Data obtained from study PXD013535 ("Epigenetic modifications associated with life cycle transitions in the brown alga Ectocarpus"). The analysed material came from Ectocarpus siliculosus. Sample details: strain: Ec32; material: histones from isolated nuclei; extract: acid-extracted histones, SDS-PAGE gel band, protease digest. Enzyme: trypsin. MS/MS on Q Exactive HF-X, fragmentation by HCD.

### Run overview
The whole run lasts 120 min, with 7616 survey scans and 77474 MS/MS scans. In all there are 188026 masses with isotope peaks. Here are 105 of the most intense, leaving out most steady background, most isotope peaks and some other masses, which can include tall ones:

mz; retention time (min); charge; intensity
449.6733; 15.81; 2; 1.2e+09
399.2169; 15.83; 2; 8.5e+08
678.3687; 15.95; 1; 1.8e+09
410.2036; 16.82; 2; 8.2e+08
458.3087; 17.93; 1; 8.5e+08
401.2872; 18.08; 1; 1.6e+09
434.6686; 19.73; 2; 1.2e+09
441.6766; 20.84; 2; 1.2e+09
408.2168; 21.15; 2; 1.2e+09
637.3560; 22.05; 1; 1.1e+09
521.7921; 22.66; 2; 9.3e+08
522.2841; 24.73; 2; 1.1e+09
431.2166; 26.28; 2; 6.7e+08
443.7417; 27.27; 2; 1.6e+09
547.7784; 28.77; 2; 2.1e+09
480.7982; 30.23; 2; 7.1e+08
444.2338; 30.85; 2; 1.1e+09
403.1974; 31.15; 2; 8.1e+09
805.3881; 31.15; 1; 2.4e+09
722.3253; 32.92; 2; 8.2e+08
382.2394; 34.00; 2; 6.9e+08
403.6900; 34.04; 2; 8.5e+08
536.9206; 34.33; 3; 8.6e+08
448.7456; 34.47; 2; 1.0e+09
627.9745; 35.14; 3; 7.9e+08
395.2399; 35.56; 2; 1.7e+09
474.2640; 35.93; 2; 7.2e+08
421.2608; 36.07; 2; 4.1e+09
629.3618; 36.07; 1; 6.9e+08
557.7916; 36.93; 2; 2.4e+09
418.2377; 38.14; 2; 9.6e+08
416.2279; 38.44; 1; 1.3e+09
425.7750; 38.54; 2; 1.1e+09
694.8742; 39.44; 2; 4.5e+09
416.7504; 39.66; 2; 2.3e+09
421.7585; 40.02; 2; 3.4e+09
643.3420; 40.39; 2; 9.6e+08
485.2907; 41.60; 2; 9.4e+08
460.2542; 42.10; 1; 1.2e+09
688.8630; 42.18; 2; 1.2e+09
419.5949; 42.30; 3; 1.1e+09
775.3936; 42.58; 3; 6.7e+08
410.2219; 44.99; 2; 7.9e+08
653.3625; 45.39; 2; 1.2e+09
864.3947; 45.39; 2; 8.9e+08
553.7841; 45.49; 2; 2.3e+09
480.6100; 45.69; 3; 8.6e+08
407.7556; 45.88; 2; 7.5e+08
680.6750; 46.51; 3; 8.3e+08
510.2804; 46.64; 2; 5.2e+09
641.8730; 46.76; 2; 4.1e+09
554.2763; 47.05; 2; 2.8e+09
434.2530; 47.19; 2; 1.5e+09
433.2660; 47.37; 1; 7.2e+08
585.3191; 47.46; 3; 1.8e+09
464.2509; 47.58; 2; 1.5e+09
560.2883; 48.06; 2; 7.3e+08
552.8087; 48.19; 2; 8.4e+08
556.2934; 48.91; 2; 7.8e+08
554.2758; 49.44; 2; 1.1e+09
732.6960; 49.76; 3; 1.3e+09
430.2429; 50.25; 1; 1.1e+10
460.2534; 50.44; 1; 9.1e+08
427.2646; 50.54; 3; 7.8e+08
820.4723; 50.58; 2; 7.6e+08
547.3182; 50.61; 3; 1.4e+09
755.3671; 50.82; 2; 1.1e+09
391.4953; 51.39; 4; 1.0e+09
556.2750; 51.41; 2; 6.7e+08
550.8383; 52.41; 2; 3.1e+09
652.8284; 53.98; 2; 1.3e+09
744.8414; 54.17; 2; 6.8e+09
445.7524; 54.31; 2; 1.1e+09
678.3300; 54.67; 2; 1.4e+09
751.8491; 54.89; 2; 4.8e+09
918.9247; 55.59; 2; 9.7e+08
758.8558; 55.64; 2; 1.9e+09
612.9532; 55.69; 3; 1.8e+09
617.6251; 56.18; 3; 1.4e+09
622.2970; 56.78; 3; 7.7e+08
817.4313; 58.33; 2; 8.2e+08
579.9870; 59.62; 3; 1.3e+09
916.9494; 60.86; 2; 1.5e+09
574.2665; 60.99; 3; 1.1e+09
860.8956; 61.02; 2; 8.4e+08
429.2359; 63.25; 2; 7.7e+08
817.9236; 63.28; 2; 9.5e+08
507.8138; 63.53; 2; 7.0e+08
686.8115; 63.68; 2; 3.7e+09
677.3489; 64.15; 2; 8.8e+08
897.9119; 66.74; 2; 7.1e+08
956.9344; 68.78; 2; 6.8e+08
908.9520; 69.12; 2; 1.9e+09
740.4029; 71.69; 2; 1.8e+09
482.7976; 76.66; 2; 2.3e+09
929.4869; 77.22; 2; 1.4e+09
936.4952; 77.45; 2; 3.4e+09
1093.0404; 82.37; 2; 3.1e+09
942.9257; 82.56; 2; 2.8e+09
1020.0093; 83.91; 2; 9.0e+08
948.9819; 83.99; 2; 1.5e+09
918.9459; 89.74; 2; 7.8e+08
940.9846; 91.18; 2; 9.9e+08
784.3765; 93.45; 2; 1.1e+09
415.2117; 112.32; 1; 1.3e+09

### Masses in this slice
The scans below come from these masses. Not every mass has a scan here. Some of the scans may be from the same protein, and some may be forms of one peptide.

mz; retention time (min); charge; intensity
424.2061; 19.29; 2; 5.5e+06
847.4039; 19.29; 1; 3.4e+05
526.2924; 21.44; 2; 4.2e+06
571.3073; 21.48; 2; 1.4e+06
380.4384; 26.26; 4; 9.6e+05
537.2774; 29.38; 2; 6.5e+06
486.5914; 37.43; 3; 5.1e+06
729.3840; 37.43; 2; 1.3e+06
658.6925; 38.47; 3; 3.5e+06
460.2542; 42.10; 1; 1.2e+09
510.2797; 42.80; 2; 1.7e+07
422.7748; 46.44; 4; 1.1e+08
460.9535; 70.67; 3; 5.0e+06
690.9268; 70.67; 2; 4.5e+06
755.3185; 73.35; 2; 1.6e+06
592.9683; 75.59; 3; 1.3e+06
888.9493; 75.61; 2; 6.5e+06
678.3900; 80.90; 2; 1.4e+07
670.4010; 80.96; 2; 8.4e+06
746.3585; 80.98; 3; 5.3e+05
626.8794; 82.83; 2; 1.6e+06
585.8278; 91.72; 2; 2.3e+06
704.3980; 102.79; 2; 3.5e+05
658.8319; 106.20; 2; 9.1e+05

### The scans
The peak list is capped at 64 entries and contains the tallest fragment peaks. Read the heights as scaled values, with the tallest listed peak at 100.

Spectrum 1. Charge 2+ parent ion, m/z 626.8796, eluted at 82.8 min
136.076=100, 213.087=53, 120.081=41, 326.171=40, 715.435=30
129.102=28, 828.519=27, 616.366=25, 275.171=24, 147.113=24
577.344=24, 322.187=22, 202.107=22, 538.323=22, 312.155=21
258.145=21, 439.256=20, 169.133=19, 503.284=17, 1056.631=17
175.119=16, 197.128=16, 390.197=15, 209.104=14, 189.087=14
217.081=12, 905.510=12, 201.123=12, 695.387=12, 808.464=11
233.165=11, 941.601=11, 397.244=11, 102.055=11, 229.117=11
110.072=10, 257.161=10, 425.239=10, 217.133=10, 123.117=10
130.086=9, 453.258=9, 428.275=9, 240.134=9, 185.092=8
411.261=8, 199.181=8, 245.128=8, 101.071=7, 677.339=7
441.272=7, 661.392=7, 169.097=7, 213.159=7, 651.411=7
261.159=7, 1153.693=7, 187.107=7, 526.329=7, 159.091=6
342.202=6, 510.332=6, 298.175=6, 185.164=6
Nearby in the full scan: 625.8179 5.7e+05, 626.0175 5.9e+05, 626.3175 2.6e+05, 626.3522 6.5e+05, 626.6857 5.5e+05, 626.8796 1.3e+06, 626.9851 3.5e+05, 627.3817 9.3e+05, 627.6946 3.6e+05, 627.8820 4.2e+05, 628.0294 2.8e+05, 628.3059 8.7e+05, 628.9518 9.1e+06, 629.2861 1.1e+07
Peptide matches:
  VPDILVIIDQK (secure, 99%)
Protein: Small ribosomal subunit protein uS2c (rps2, D1J790)
Fragment matches: 101.071 imm Q | 129.102 y1-H2O | 130.086 y1-NH3 | 147.113 y1 | 169.133 a2 | 197.128 b2 | 257.161 y2-H2O | 258.145 y2-NH3 | 275.171 y2 | 312.155 b3 | 326.171 internal PDI | 342.202 internal DIL | 390.197 y3 | 397.244 a4 | 425.239 b4 | 439.256 internal PDIL | 441.272 internal DILV | 503.284 y4 | 538.323 b5 | 577.344 y10²⁺ | 616.366 y5 | 651.411 internal PDILVI | 715.435 y6 | 828.519 y7 | 941.601 y8 | 1056.631 y9 | 1153.693 y10

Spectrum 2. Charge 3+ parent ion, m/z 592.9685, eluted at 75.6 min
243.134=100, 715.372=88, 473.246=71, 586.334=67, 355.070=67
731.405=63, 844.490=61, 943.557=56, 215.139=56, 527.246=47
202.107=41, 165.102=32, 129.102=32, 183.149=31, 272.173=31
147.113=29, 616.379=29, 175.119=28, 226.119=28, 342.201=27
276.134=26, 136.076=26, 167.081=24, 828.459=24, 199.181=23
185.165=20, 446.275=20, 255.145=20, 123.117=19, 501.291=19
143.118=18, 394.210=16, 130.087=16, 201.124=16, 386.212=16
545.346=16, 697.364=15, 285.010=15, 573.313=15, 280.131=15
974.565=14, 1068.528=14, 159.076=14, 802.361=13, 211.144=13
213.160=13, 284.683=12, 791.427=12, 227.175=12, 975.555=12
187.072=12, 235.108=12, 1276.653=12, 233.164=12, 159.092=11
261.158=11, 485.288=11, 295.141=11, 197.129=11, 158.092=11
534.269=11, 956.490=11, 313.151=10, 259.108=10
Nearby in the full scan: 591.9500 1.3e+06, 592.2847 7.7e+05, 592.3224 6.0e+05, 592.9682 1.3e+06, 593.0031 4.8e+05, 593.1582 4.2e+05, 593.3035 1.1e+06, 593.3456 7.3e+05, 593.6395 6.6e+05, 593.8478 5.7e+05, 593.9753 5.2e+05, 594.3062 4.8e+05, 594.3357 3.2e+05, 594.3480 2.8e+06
Peptide matches:
  FQPQSVDFLEISNPR (secure, 99%)
Protein: Uncharacterized protein (Esi_0009_0093, D8LTQ5)
Fragment matches: 158.092 y1-NH3 | 175.119 y1 | 255.145 y2-NH3 | 259.108 b2-NH3 | 272.173 y2 | 276.134 b2 | 295.141 internal PQS-H2O | 313.151 internal PQS | 386.212 y3 | 473.246 y4 | 527.246 internal PQSVD | 586.334 y5 | 697.364 y6-H2O | 715.372 y6 | 828.459 y7 | 1276.653 y11

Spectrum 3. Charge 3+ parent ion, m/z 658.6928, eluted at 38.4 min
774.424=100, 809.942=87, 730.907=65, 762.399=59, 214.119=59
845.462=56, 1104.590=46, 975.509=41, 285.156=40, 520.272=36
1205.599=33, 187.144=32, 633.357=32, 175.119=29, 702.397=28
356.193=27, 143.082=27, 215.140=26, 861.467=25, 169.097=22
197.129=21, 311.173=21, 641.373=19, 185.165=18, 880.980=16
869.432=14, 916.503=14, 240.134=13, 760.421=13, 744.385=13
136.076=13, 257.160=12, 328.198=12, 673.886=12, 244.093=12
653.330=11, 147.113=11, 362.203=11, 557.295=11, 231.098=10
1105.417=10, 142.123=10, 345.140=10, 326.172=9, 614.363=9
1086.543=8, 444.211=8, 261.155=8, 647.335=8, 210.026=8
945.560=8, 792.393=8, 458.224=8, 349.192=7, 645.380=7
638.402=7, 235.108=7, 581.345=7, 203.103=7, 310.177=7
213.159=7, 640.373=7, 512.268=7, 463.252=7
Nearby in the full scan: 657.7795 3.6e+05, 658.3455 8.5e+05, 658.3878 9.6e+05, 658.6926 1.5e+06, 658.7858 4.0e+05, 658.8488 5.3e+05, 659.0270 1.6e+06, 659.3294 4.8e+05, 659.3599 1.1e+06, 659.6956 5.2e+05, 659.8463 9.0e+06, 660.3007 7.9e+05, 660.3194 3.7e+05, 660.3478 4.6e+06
Peptide matches:
  AAAAAASGGGGAGAAPARPPVGLR (secure, 99%)
Protein: Uncharacterized protein (Esi_0009_0093, D8LTQ5)
Fragment matches: 143.082 b2 | 169.097 internal AP | 175.119 y1 | 197.129 internal PV | 214.119 b3 | 240.134 internal AAP | 257.160 a4 | 285.156 b4 | 311.173 internal AAPA | 328.198 y3-NH3 | 356.193 b5 | 581.345 y12²⁺ | 638.402 y6 | 645.380 y14²⁺ | 673.886 y15²⁺ | 702.397 y16²⁺ | 730.907 y17²⁺ | 774.424 y18²⁺ | 809.942 y19²⁺ | 845.462 y20²⁺ | 880.980 y21²⁺ | 916.503 y22²⁺ | 945.560 y9-NH3

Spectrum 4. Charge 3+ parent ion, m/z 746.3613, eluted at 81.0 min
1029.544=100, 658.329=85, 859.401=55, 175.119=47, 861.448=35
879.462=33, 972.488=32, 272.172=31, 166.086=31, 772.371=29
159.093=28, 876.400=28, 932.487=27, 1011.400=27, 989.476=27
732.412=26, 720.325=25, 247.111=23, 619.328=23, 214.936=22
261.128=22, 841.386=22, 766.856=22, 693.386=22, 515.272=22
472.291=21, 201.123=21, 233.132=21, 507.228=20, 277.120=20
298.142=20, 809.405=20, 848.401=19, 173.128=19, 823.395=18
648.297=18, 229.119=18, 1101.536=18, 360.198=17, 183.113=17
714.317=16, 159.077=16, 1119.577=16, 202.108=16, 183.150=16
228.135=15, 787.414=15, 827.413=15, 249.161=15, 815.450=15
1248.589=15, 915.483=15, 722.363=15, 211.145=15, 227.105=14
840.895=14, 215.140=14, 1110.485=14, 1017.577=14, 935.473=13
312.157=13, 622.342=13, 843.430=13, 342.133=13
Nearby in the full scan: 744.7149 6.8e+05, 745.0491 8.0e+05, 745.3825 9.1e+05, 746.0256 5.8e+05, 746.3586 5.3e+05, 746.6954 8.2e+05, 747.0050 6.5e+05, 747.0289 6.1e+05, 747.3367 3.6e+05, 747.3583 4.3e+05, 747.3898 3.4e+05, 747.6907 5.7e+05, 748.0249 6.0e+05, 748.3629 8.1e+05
Peptide matches:
  QQVEYPMLFELSNPSQGNR (secure, 99%)
Protein: Uncharacterized protein (Esi_0009_0093, D8LTQ5)
Fragment matches: 175.119 y1 | 648.297 b5 | 658.329 y6 | 772.371 y7 | 841.386 y8-H2O | 848.401 a7 | 859.401 y8 | 876.400 b7 | 972.488 y9 | 989.476 b8 | 1101.536 y10 | 1248.589 y11

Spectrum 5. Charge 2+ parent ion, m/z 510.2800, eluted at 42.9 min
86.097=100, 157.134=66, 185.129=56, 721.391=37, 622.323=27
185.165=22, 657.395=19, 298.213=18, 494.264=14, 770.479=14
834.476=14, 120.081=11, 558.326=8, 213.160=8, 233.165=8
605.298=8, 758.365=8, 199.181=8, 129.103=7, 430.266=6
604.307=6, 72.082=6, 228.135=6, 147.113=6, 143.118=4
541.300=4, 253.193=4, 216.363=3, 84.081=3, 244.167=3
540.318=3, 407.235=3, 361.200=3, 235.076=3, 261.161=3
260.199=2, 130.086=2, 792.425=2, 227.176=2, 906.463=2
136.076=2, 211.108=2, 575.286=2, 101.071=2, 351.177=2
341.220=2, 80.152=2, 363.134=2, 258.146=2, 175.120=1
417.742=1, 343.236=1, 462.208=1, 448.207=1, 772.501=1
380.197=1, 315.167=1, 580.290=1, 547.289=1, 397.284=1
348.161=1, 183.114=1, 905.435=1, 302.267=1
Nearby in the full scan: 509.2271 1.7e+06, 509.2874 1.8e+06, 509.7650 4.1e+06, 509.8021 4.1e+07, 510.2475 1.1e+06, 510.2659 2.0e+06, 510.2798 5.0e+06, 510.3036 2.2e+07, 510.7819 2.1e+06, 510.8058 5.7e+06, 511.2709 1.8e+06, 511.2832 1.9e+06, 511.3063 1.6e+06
Peptide matches:
  INSFSNLPK (secure, 99%)
Protein: Small ribosomal subunit protein uS2c (rps2, D1J790)
Fragment matches: 84.081 imm K-NH3 | 86.097 imm L/I | 120.081 imm F | 129.103 y1-H2O | 130.086 y1-NH3 | 147.113 y1 | 211.108 b2-NH3 | 228.135 b2 | 244.167 y2 | 315.167 b3 | 540.318 y5-H2O | 541.300 y5-NH3 | 558.326 y5 | 792.425 y7 | 906.463 y8

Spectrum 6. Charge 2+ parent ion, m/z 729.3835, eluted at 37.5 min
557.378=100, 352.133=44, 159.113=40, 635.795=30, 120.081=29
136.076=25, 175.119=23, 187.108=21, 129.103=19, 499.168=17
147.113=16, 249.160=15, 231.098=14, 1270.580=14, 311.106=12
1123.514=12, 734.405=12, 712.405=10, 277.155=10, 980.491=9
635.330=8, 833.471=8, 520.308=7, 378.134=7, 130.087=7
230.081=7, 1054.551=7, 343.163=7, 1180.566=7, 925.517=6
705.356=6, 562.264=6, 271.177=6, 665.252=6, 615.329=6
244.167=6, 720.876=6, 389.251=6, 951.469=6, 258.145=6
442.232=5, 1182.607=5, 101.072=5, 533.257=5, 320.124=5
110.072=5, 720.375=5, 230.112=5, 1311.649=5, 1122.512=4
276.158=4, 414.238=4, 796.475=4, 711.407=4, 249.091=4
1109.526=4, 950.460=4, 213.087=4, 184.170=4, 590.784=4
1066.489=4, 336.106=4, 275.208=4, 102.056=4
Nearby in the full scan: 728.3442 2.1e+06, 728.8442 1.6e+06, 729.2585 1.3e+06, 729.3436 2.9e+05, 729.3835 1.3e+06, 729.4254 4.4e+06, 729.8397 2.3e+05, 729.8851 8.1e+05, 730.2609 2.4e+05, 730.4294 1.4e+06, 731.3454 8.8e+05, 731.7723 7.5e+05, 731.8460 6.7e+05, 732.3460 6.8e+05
Peptide matches:
  IDRLNALEEQEK (probable, 90%)
Protein: Small ribosomal subunit protein uS2c (rps2, D1J790)
Fragment matches: 101.072 imm Q | 102.056 imm E | 129.103 y1-H2O | 130.087 y1-NH3 | 147.113 y1 | 258.145 y2-H2O | 276.158 y2 | 533.257 y4 | 615.329 y10²⁺ | 720.375 precursor-H2O²⁺ | 720.876 precursor-NH3²⁺ | 796.475 b7 | 925.517 b8 | 1054.551 b9 | 1182.607 b10 | 1311.649 b11

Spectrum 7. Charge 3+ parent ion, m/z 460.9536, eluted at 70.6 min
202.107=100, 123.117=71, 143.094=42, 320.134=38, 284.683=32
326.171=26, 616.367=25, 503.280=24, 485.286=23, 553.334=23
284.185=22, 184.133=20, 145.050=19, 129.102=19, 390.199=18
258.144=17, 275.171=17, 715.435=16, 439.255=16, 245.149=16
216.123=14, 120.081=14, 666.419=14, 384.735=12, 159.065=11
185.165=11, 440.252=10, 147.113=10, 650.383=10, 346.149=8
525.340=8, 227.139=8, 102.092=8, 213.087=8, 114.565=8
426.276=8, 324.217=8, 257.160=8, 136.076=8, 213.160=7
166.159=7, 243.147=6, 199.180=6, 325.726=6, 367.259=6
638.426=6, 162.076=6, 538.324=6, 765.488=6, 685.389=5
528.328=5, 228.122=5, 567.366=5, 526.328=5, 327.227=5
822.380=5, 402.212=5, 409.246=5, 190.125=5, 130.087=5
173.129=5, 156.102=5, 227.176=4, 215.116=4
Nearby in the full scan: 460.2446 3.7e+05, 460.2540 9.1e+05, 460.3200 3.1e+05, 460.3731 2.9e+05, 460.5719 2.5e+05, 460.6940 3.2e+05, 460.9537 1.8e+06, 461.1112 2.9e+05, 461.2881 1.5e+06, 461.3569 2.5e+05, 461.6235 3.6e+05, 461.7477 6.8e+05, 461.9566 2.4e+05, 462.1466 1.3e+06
Compared with scan 1, the neutral mass is about 128.09 Da heavier. Shared peaks include that scan's y1, y2, y3, y4, y5 and y6. Moved by the same mass: scan 1's b3 to 440.252 (b4 here), b4 to 553.334 (b5 here), b5 to 666.419 (b6 here).
Peptide matches:
  KVPDILVIIDQK (secure, 99%)
Protein: Small ribosomal subunit protein uS2c (rps2, D1J790)
Fragment matches: 129.102 y1-H2O | 130.087 y1-NH3 | 147.113 y1 | 257.160 y2-H2O | 258.144 y2-NH3 | 275.171 y2 | 326.171 internal PDI | 390.199 y3 | 439.255 internal PDIL | 440.252 b4 | 503.280 y4 | 525.340 a5 | 538.324 internal PDILV | 553.334 b5 | 616.367 y5 | 638.426 a6 | 666.419 b6 | 715.435 y6 | 765.488 b7

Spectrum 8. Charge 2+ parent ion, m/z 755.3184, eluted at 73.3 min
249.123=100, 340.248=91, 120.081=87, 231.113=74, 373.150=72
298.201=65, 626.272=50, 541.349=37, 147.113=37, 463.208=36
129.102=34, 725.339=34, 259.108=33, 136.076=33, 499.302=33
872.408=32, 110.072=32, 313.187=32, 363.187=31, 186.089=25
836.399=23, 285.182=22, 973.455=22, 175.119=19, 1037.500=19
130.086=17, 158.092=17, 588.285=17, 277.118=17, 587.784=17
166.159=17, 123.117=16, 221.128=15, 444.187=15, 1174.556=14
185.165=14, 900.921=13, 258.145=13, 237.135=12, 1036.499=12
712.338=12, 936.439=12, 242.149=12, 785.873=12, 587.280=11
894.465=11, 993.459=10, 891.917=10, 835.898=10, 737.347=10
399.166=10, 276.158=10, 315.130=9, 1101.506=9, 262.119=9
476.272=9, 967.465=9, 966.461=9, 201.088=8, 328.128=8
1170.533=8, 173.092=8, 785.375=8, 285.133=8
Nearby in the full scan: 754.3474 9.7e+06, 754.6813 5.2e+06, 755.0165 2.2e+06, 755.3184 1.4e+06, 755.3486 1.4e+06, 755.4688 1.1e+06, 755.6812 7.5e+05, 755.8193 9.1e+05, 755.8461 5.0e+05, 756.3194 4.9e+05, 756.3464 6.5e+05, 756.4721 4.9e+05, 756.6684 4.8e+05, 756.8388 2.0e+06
Peptide matches: unassigned

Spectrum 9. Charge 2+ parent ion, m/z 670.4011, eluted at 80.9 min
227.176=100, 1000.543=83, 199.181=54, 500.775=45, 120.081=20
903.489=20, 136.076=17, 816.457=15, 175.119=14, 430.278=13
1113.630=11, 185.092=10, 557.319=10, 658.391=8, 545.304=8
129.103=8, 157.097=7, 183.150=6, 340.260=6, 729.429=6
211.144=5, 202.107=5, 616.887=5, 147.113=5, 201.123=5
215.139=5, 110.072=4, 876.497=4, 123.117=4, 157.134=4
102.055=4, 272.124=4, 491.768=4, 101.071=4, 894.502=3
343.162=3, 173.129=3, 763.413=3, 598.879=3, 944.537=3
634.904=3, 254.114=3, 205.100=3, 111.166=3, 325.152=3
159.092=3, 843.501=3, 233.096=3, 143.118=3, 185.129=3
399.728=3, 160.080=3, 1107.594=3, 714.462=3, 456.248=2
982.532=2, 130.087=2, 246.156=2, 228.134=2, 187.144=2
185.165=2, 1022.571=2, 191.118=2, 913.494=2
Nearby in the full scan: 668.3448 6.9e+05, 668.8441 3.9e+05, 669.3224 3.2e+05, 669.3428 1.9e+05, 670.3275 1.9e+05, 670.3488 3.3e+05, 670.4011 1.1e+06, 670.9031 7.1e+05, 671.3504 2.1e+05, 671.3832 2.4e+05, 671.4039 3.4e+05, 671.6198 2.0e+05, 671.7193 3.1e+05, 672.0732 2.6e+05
Peptide matches:
  ILLPSSALDALAR (secure, 99%)
Protein: Uncharacterized protein (Esi_0009_0093, D8LTQ5)
Fragment matches: 157.097 internal PS-CO | 157.134 internal AL-CO | 175.119 y1 | 183.150 internal LP-CO | 185.092 internal PS | 185.129 internal AL | 199.181 a2 | 211.144 internal LP | 227.176 b2 | 246.156 y2 | 254.114 internal PSS-H2O | 272.124 internal PSS | 340.260 b3 | 343.162 internal PSSA | 399.728 y8-H2O²⁺ | 430.278 y4 | 456.248 internal PSSAL | 491.768 y10-H2O²⁺ | 500.775 y10²⁺ | 545.304 y5 | 557.319 y11²⁺ | 658.391 y6 | 729.429 y7 | 816.457 y8 | 903.489 y9 | 982.532 y10-H2O | 1000.543 y10 | 1113.630 y11
Probably co-isolated: NGIHILDLIQTTEFLKR/3 at m/z 671.05, with 763.413 b7 | 876.497 b8 | 894.502 y7 | 1022.571 y8

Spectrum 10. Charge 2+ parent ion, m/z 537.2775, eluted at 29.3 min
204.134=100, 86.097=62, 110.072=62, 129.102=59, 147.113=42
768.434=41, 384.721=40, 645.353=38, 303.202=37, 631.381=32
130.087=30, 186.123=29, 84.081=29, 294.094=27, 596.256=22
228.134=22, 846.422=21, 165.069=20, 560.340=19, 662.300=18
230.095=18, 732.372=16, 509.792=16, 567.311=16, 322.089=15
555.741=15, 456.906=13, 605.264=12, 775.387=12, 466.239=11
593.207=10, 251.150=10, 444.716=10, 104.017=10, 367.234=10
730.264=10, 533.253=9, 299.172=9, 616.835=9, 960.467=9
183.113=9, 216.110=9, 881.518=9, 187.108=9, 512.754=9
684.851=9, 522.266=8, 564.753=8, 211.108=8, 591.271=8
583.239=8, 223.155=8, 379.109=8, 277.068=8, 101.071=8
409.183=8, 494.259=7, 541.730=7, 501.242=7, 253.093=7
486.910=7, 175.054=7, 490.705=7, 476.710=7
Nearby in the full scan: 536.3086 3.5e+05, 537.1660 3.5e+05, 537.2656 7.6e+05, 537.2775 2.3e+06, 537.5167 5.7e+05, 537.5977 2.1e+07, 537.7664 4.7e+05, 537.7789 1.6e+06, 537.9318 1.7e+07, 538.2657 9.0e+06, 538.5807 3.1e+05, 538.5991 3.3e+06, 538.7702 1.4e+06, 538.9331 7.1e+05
Peptide matches:
  LNALEEQEK (secure, 99%)
Protein: Small ribosomal subunit protein uS2c (rps2, D1J790)
Fragment matches: 84.081 imm K-NH3 | 86.097 imm L/I | 101.071 imm Q | 129.102 y1-H2O | 130.087 y1-NH3 | 147.113 y1 | 211.108 b2-NH3 | 228.134 b2 | 299.172 b3 | 533.253 y4 | 662.300 y5 | 775.387 y6 | 846.422 y7 | 960.467 y8

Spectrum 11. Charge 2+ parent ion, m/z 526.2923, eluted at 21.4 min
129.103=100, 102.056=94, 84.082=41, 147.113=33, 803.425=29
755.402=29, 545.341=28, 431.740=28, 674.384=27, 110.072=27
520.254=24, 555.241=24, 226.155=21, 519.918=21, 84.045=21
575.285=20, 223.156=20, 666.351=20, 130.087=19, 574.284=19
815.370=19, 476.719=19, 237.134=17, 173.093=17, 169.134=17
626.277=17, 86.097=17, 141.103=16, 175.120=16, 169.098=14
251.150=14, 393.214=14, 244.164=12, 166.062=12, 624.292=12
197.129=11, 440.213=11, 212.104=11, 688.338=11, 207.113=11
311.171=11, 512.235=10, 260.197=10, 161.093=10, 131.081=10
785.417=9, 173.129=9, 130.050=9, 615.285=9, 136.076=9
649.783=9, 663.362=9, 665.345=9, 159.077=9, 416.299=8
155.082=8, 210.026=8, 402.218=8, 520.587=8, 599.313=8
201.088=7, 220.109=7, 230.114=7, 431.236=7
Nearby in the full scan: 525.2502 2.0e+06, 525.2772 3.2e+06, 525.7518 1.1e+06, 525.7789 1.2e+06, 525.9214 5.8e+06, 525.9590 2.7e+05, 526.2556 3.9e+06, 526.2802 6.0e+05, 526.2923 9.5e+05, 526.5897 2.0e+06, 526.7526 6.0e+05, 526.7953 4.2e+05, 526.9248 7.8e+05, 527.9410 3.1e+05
Peptide matches:
  APKPVDEAPK (probable, 90%)
Protein: Uncharacterized protein (Esi_0009_0093, D8LTQ5)
Fragment matches: 84.045 imm E-H2O | 84.082 imm K-NH3 | 102.056 imm E | 129.103 y1-H2O | 130.087 y1-NH3 | 141.103 a2 | 147.113 y1 | 169.098 b2 | 226.155 y2-H2O | 244.164 y2 | 755.402 y7

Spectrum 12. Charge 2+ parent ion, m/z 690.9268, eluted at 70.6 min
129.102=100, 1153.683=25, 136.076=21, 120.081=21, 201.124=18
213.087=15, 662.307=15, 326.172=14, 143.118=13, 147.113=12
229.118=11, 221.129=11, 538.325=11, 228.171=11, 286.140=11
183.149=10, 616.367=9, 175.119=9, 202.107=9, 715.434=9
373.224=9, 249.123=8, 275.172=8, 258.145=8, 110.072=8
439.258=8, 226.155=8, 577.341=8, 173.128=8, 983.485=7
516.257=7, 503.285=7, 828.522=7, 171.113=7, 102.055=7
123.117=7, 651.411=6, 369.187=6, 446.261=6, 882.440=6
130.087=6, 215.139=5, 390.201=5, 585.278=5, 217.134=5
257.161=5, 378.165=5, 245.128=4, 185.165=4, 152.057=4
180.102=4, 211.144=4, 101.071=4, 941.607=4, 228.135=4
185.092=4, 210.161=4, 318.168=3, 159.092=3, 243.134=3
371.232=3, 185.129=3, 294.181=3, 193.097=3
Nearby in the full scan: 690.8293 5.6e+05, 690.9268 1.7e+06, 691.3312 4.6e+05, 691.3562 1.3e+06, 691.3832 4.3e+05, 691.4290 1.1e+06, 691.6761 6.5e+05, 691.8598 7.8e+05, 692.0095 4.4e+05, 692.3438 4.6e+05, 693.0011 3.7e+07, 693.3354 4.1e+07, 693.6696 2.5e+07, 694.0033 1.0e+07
Same neutral mass as scan 7, at another charge and at about the same time. Shared peaks include that scan's y1, y2, y3, y4, y5 and y6.
Peptide matches:
  KVPDILVIIDQK (secure, 99%)
Protein: Small ribosomal subunit protein uS2c (rps2, D1J790)
Fragment matches: 101.071 imm Q | 129.102 y1-H2O | 130.087 y1-NH3 | 147.113 y1 | 210.161 b2-H2O | 211.144 b2-NH3 | 228.171 b2 | 257.161 y2-H2O | 258.145 y2-NH3 | 275.172 y2 | 326.172 internal PDI | 390.201 y3 | 439.258 internal PDIL | 503.285 y4 | 538.325 internal PDILV | 577.341 y10²⁺ | 616.367 y5 | 651.411 internal PDILVI | 715.434 y6 | 828.522 y7 | 941.607 y8 | 1153.683 y10

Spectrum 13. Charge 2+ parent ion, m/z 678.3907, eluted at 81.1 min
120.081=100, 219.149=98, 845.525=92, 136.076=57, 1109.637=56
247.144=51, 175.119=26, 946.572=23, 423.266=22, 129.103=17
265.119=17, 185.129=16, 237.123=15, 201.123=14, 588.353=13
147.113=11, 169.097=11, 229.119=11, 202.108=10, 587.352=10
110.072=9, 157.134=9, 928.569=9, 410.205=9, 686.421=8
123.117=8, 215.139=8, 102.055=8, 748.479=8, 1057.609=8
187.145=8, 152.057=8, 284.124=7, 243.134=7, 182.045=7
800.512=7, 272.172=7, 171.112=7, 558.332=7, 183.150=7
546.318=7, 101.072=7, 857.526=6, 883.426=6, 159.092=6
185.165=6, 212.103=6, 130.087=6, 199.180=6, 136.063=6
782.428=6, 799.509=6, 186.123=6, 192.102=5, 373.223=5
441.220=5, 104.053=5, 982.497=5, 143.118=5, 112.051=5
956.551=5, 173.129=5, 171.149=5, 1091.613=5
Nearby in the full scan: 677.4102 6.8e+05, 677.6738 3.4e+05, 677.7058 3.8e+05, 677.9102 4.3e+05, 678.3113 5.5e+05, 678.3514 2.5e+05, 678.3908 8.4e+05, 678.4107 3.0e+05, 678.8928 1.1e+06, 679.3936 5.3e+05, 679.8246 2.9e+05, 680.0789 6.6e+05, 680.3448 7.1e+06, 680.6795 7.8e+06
Peptide matches:
  FVYTPAYILIR (secure, 99%)
Protein: Uncharacterized protein (Esi_0012_0025, D8LDE9)
Fragment matches: 120.081 imm F | 136.076 imm Y | 169.097 internal PA | 175.119 y1 | 219.149 a2 | 237.123 internal YT-CO | 247.144 b2 | 265.119 internal YT | 410.205 b3 | 423.266 y7²⁺ | 546.318 y9-H2O²⁺ | 558.332 internal PAYIL | 748.479 y6 | 845.525 y7 | 928.569 y8-H2O | 946.572 y8 | 1109.637 y9

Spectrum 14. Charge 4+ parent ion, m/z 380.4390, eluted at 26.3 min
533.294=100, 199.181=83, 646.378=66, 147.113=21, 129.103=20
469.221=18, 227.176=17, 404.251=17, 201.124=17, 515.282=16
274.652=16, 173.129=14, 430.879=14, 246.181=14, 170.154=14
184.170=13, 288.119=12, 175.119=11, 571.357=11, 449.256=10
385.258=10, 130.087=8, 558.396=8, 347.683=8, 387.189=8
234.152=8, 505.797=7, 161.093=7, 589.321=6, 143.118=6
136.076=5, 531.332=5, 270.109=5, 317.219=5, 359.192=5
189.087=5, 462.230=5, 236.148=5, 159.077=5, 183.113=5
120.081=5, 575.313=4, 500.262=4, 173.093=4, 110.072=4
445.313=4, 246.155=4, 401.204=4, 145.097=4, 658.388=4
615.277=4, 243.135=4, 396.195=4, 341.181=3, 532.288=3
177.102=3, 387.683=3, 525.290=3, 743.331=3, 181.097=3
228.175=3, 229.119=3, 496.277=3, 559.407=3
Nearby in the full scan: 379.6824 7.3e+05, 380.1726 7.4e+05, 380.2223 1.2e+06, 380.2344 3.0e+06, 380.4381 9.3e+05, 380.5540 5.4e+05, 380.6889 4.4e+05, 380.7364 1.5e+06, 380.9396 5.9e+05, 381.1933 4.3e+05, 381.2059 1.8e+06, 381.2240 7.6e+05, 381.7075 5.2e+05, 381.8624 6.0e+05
Peptide matches: unidentified

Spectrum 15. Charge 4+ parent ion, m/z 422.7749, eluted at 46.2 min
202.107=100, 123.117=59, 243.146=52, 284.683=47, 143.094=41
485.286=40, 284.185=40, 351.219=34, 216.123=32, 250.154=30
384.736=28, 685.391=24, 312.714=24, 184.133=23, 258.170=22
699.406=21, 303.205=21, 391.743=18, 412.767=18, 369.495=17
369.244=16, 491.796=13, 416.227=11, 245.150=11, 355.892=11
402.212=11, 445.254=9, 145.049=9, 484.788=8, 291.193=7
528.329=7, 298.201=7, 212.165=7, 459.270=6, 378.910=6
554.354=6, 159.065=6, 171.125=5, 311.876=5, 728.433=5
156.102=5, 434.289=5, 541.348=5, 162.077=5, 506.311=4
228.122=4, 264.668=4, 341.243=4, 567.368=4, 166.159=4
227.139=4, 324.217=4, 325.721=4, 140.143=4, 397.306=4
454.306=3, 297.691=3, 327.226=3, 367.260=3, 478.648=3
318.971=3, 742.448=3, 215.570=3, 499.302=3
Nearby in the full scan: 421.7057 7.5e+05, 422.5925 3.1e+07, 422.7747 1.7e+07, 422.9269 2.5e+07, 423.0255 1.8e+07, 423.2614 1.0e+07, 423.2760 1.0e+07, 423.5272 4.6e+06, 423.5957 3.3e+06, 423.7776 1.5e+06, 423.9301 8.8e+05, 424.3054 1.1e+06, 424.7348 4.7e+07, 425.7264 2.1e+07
Peptide matches: no reliable match

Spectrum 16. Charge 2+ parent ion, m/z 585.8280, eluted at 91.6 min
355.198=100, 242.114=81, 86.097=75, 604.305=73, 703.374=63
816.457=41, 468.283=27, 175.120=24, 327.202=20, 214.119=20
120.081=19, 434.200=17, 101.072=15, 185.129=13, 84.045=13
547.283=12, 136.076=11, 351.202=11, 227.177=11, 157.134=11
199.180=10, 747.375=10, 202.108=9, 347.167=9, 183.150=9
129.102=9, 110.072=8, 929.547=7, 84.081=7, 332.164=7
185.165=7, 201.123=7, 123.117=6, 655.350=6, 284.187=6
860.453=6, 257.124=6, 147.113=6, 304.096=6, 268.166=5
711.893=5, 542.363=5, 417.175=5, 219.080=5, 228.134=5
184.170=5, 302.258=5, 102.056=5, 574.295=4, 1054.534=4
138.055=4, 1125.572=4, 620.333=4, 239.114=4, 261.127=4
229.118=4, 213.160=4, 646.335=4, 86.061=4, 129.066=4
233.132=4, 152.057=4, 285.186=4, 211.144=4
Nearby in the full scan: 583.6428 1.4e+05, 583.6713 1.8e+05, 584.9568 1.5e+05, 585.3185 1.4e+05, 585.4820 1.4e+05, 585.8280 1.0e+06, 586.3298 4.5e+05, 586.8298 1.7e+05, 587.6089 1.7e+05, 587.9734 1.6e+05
Peptide matches: no reliable match

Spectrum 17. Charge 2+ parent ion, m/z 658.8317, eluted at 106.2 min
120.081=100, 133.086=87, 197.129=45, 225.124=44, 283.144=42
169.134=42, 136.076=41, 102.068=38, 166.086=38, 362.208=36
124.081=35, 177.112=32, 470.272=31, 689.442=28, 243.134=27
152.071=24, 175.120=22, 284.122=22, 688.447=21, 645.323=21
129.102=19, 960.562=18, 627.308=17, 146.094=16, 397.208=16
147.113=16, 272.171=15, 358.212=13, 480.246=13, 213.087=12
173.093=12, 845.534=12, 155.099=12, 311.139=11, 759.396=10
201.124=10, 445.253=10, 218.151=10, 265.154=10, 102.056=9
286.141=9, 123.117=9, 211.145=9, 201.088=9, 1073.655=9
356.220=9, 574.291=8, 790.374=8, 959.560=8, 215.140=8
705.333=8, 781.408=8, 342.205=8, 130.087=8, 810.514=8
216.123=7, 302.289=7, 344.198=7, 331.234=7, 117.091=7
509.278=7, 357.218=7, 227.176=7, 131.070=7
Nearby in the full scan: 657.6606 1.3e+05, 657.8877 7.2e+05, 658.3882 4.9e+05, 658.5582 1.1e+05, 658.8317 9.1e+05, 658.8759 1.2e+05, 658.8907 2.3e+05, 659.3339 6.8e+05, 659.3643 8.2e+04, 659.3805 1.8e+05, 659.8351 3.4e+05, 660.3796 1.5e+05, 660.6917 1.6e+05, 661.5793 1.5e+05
Peptide matches:
  FYPDALTFPVF (probable, 85%)
Protein: Photosystem I reaction center subunit IX (psaJ, D1J7A9)
Fragment matches: 120.081 imm F | 136.076 imm Y | 166.086 y1 | 265.154 y2 | 283.144 a2 | 284.122 internal PDA | 311.139 b2 | 344.198 y3-H2O | 362.208 y3 | 397.208 internal PDAL | 509.278 y4 | 645.323 internal PDALTF | 790.374 b7-H2O

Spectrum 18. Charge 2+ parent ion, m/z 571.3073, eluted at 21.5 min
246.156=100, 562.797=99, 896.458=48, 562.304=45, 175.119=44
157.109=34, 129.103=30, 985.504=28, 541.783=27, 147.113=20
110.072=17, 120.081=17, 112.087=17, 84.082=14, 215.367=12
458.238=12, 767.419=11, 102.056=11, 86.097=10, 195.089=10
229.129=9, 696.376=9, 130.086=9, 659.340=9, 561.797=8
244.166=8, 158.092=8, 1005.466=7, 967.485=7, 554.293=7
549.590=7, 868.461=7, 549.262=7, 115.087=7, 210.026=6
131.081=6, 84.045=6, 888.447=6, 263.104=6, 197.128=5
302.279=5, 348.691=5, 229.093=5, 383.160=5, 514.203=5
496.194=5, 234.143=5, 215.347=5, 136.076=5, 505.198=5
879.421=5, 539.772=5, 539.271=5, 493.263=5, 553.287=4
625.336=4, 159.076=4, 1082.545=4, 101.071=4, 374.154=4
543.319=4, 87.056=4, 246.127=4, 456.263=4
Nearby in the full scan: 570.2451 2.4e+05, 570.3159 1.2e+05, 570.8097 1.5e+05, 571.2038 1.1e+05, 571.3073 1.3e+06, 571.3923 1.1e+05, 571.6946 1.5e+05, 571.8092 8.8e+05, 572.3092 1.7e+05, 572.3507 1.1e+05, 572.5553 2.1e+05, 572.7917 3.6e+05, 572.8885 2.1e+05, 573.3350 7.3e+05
Peptide matches:
  RPSAAAAAAEAR (secure, 99%)
Protein: Uncharacterized protein (Esi_0009_0093, D8LTQ5)
Fragment matches: 84.045 imm E-H2O | 102.056 imm E | 112.087 imm R-NH3 | 131.081 internal SA-CO | 157.109 y1-H2O | 158.092 y1-NH3 | 159.076 internal SA | 175.119 y1 | 229.129 y2-NH3 | 246.156 y2 | 348.691 b8²⁺ | 493.263 y11²⁺ | 562.304 precursor-H2O²⁺ | 562.797 precursor-NH3²⁺ | 625.336 b7 | 659.340 y7 | 696.376 b8 | 767.419 b9 | 868.461 a10 | 879.421 b10-NH3 | 888.447 y10 | 896.458 b10 | 967.485 b11 | 985.504 y11

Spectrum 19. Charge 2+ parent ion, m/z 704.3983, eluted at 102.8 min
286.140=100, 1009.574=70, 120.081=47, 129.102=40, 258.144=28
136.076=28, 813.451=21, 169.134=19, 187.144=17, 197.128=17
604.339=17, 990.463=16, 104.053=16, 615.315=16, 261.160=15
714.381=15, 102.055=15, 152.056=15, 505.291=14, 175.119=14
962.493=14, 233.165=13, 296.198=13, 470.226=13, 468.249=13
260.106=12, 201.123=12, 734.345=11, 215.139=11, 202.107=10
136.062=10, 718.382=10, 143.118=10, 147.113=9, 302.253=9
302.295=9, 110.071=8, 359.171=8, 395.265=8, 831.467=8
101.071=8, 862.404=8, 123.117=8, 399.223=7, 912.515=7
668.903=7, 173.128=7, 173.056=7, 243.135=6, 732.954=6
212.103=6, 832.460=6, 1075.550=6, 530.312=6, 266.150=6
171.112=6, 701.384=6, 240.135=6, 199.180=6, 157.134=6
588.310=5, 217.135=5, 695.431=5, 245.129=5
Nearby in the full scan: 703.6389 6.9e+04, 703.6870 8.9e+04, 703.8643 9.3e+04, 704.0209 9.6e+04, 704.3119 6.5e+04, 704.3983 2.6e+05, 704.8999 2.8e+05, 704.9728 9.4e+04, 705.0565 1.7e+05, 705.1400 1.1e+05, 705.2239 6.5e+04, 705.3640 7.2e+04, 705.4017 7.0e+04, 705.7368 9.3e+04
Peptide matches:
  DGLLPVVVFSFSK (secure, 99%)
Protein: DEAD box helicase (Esi_0134_0090, D7FJL2)
Fragment matches: 120.081 imm F | 129.102 y1-H2O | 147.113 y1 | 173.056 b2 | 258.144 a3 | 286.140 b3 | 296.198 internal PVV | 395.265 internal PVVV | 399.223 b4 | 468.249 y4 | 505.291 y9²⁺ | 615.315 y5 | 714.381 y6 | 813.451 y7 | 912.515 y8 | 1009.574 y9

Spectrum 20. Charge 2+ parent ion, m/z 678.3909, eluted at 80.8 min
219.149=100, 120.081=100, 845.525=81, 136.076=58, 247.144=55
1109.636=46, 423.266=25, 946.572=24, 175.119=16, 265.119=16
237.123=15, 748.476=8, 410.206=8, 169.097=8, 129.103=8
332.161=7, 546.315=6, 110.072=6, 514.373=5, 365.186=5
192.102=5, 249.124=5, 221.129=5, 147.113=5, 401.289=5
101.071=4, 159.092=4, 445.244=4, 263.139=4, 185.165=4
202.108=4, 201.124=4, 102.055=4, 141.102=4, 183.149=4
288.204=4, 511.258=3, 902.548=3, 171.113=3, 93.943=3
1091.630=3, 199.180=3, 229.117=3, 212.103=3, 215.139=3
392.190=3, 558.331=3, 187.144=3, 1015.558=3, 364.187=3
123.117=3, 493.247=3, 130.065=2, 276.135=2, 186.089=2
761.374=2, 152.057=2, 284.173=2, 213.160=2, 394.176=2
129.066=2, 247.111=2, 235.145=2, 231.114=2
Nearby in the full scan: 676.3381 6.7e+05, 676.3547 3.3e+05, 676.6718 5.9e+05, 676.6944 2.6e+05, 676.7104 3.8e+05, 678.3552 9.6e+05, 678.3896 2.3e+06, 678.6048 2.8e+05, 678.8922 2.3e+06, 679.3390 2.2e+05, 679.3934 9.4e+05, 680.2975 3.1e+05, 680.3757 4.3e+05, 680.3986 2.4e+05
The same precursor as scan 13 and at about the same time. The peaks in common include scan 13's b2, b3, y1, y6, y7, y7²⁺, y8 and y9.
Peptide matches:
  FVYTPAYILIR (secure, 99%)
Protein: Uncharacterized protein (Esi_0012_0025, D8LDE9)
Fragment matches: 120.081 imm F | 136.076 imm Y | 141.102 internal PA-CO | 169.097 internal PA | 175.119 y1 | 219.149 a2 | 235.145 internal VY-CO | 237.123 internal YT-CO | 247.144 b2 | 263.139 internal VY | 265.119 internal YT | 288.204 y2 | 332.161 internal PAY | 364.187 internal VYT | 401.289 y3 | 410.206 b3 | 423.266 y7²⁺ | 445.244 internal PAYI | 493.247 b4-H2O | 511.258 b4 | 514.373 y4 | 546.315 y9-H2O²⁺ | 558.331 internal PAYIL | 748.476 y6 | 845.525 y7 | 946.572 y8 | 1091.630 y9-H2O | 1109.636 y9

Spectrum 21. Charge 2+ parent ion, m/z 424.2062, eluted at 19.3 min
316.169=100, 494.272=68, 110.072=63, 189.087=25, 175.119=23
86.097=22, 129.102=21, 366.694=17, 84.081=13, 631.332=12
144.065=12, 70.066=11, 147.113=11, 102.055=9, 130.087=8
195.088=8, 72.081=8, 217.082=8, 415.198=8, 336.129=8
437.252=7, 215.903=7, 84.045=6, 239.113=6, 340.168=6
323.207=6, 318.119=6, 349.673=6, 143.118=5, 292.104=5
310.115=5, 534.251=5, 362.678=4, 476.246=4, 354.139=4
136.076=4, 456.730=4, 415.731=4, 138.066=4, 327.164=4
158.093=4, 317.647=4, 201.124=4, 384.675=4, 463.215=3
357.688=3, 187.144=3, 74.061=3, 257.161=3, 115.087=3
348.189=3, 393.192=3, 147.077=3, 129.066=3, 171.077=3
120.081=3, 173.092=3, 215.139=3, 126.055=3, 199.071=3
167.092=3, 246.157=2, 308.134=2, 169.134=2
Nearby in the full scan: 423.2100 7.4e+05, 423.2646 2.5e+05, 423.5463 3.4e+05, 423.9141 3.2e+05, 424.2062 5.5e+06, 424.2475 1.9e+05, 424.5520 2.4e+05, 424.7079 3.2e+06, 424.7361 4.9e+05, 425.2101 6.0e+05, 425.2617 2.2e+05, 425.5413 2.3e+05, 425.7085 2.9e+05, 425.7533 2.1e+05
Peptide matches:
  DTHGYVR (secure, 99%)
Protein: Uncharacterized protein (Esi_0012_0025, D8LDE9)
Fragment matches: 72.081 imm V | 74.061 imm T | 110.072 imm H | 136.076 imm Y | 158.093 y1-NH3 | 167.092 internal HG-CO | 175.119 y1 | 189.087 a2 | 195.088 internal HG | 199.071 b2-H2O | 217.082 b2 | 239.113 internal TH | 257.161 y2-NH3 | 316.169 y5²⁺ | 336.129 b3-H2O | 354.139 b3 | 357.688 y6-H2O²⁺ | 366.694 y6²⁺ | 415.198 precursor-H2O²⁺ | 437.252 y3 | 494.272 y4 | 631.332 y5

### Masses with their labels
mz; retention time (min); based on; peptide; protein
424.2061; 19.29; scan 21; DTHGYVR; Uncharacterized protein (D8LDE9)
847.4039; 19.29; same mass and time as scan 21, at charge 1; DTHGYVR; Uncharacterized protein (D8LDE9)
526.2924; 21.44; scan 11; APKPVDEAPK; Uncharacterized protein (D8LTQ5)
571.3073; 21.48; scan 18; RPSAAAAAAEAR; Uncharacterized protein (D8LTQ5)
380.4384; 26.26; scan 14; no label; -
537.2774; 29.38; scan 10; LNALEEQEK; rps2
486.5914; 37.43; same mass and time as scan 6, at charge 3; IDRLNALEEQEK; rps2
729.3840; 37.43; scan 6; IDRLNALEEQEK; rps2
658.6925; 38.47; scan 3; AAAAAASGGGGAGAAPARPPVGLR; Uncharacterized protein (D8LTQ5)
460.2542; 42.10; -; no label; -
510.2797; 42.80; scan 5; INSFSNLPK; rps2
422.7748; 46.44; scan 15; no label; -
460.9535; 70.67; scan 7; KVPDILVIIDQK; rps2
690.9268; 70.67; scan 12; KVPDILVIIDQK; rps2
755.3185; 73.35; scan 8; no label; -
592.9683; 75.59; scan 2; FQPQSVDFLEISNPR; Uncharacterized protein (D8LTQ5)
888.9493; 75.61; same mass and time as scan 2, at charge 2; FQPQSVDFLEISNPR; Uncharacterized protein (D8LTQ5)
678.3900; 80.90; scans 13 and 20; FVYTPAYILIR; Uncharacterized protein (D8LDE9)
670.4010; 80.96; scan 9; ILLPSSALDALAR; Uncharacterized protein (D8LTQ5)
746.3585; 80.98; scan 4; QQVEYPMLFELSNPSQGNR; Uncharacterized protein (D8LTQ5)
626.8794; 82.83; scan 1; VPDILVIIDQK; rps2
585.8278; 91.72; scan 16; no label; -
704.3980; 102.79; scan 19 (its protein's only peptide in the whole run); DGLLPVVVFSFSK; DEAD box helicase (D7FJL2) (rests on one peptide)
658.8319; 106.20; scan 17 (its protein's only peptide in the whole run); FYPDALTFPVF; psaJ (rests on one peptide)

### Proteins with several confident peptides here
- Scans 1, 5, 6, 7, 10 and 12: 5 peptides of Small ribosomal subunit protein uS2c (rps2, D1J790). These scans cover residues 111-131 and 156-167 of its 231 residues.
- Scans 2, 3, 4, 9, 11 and 18: 6 peptides of Uncharacterized protein (Esi_0009_0093, D8LTQ5). These scans cover residues 51-82, 130-144, 246-255 and 291-326 of its 351 residues.
- Scans 13, 20 and 21: 2 peptides of Uncharacterized protein (Esi_0012_0025, D8LDE9). These scans cover residues 53-59 and 104-114 of its 144 residues.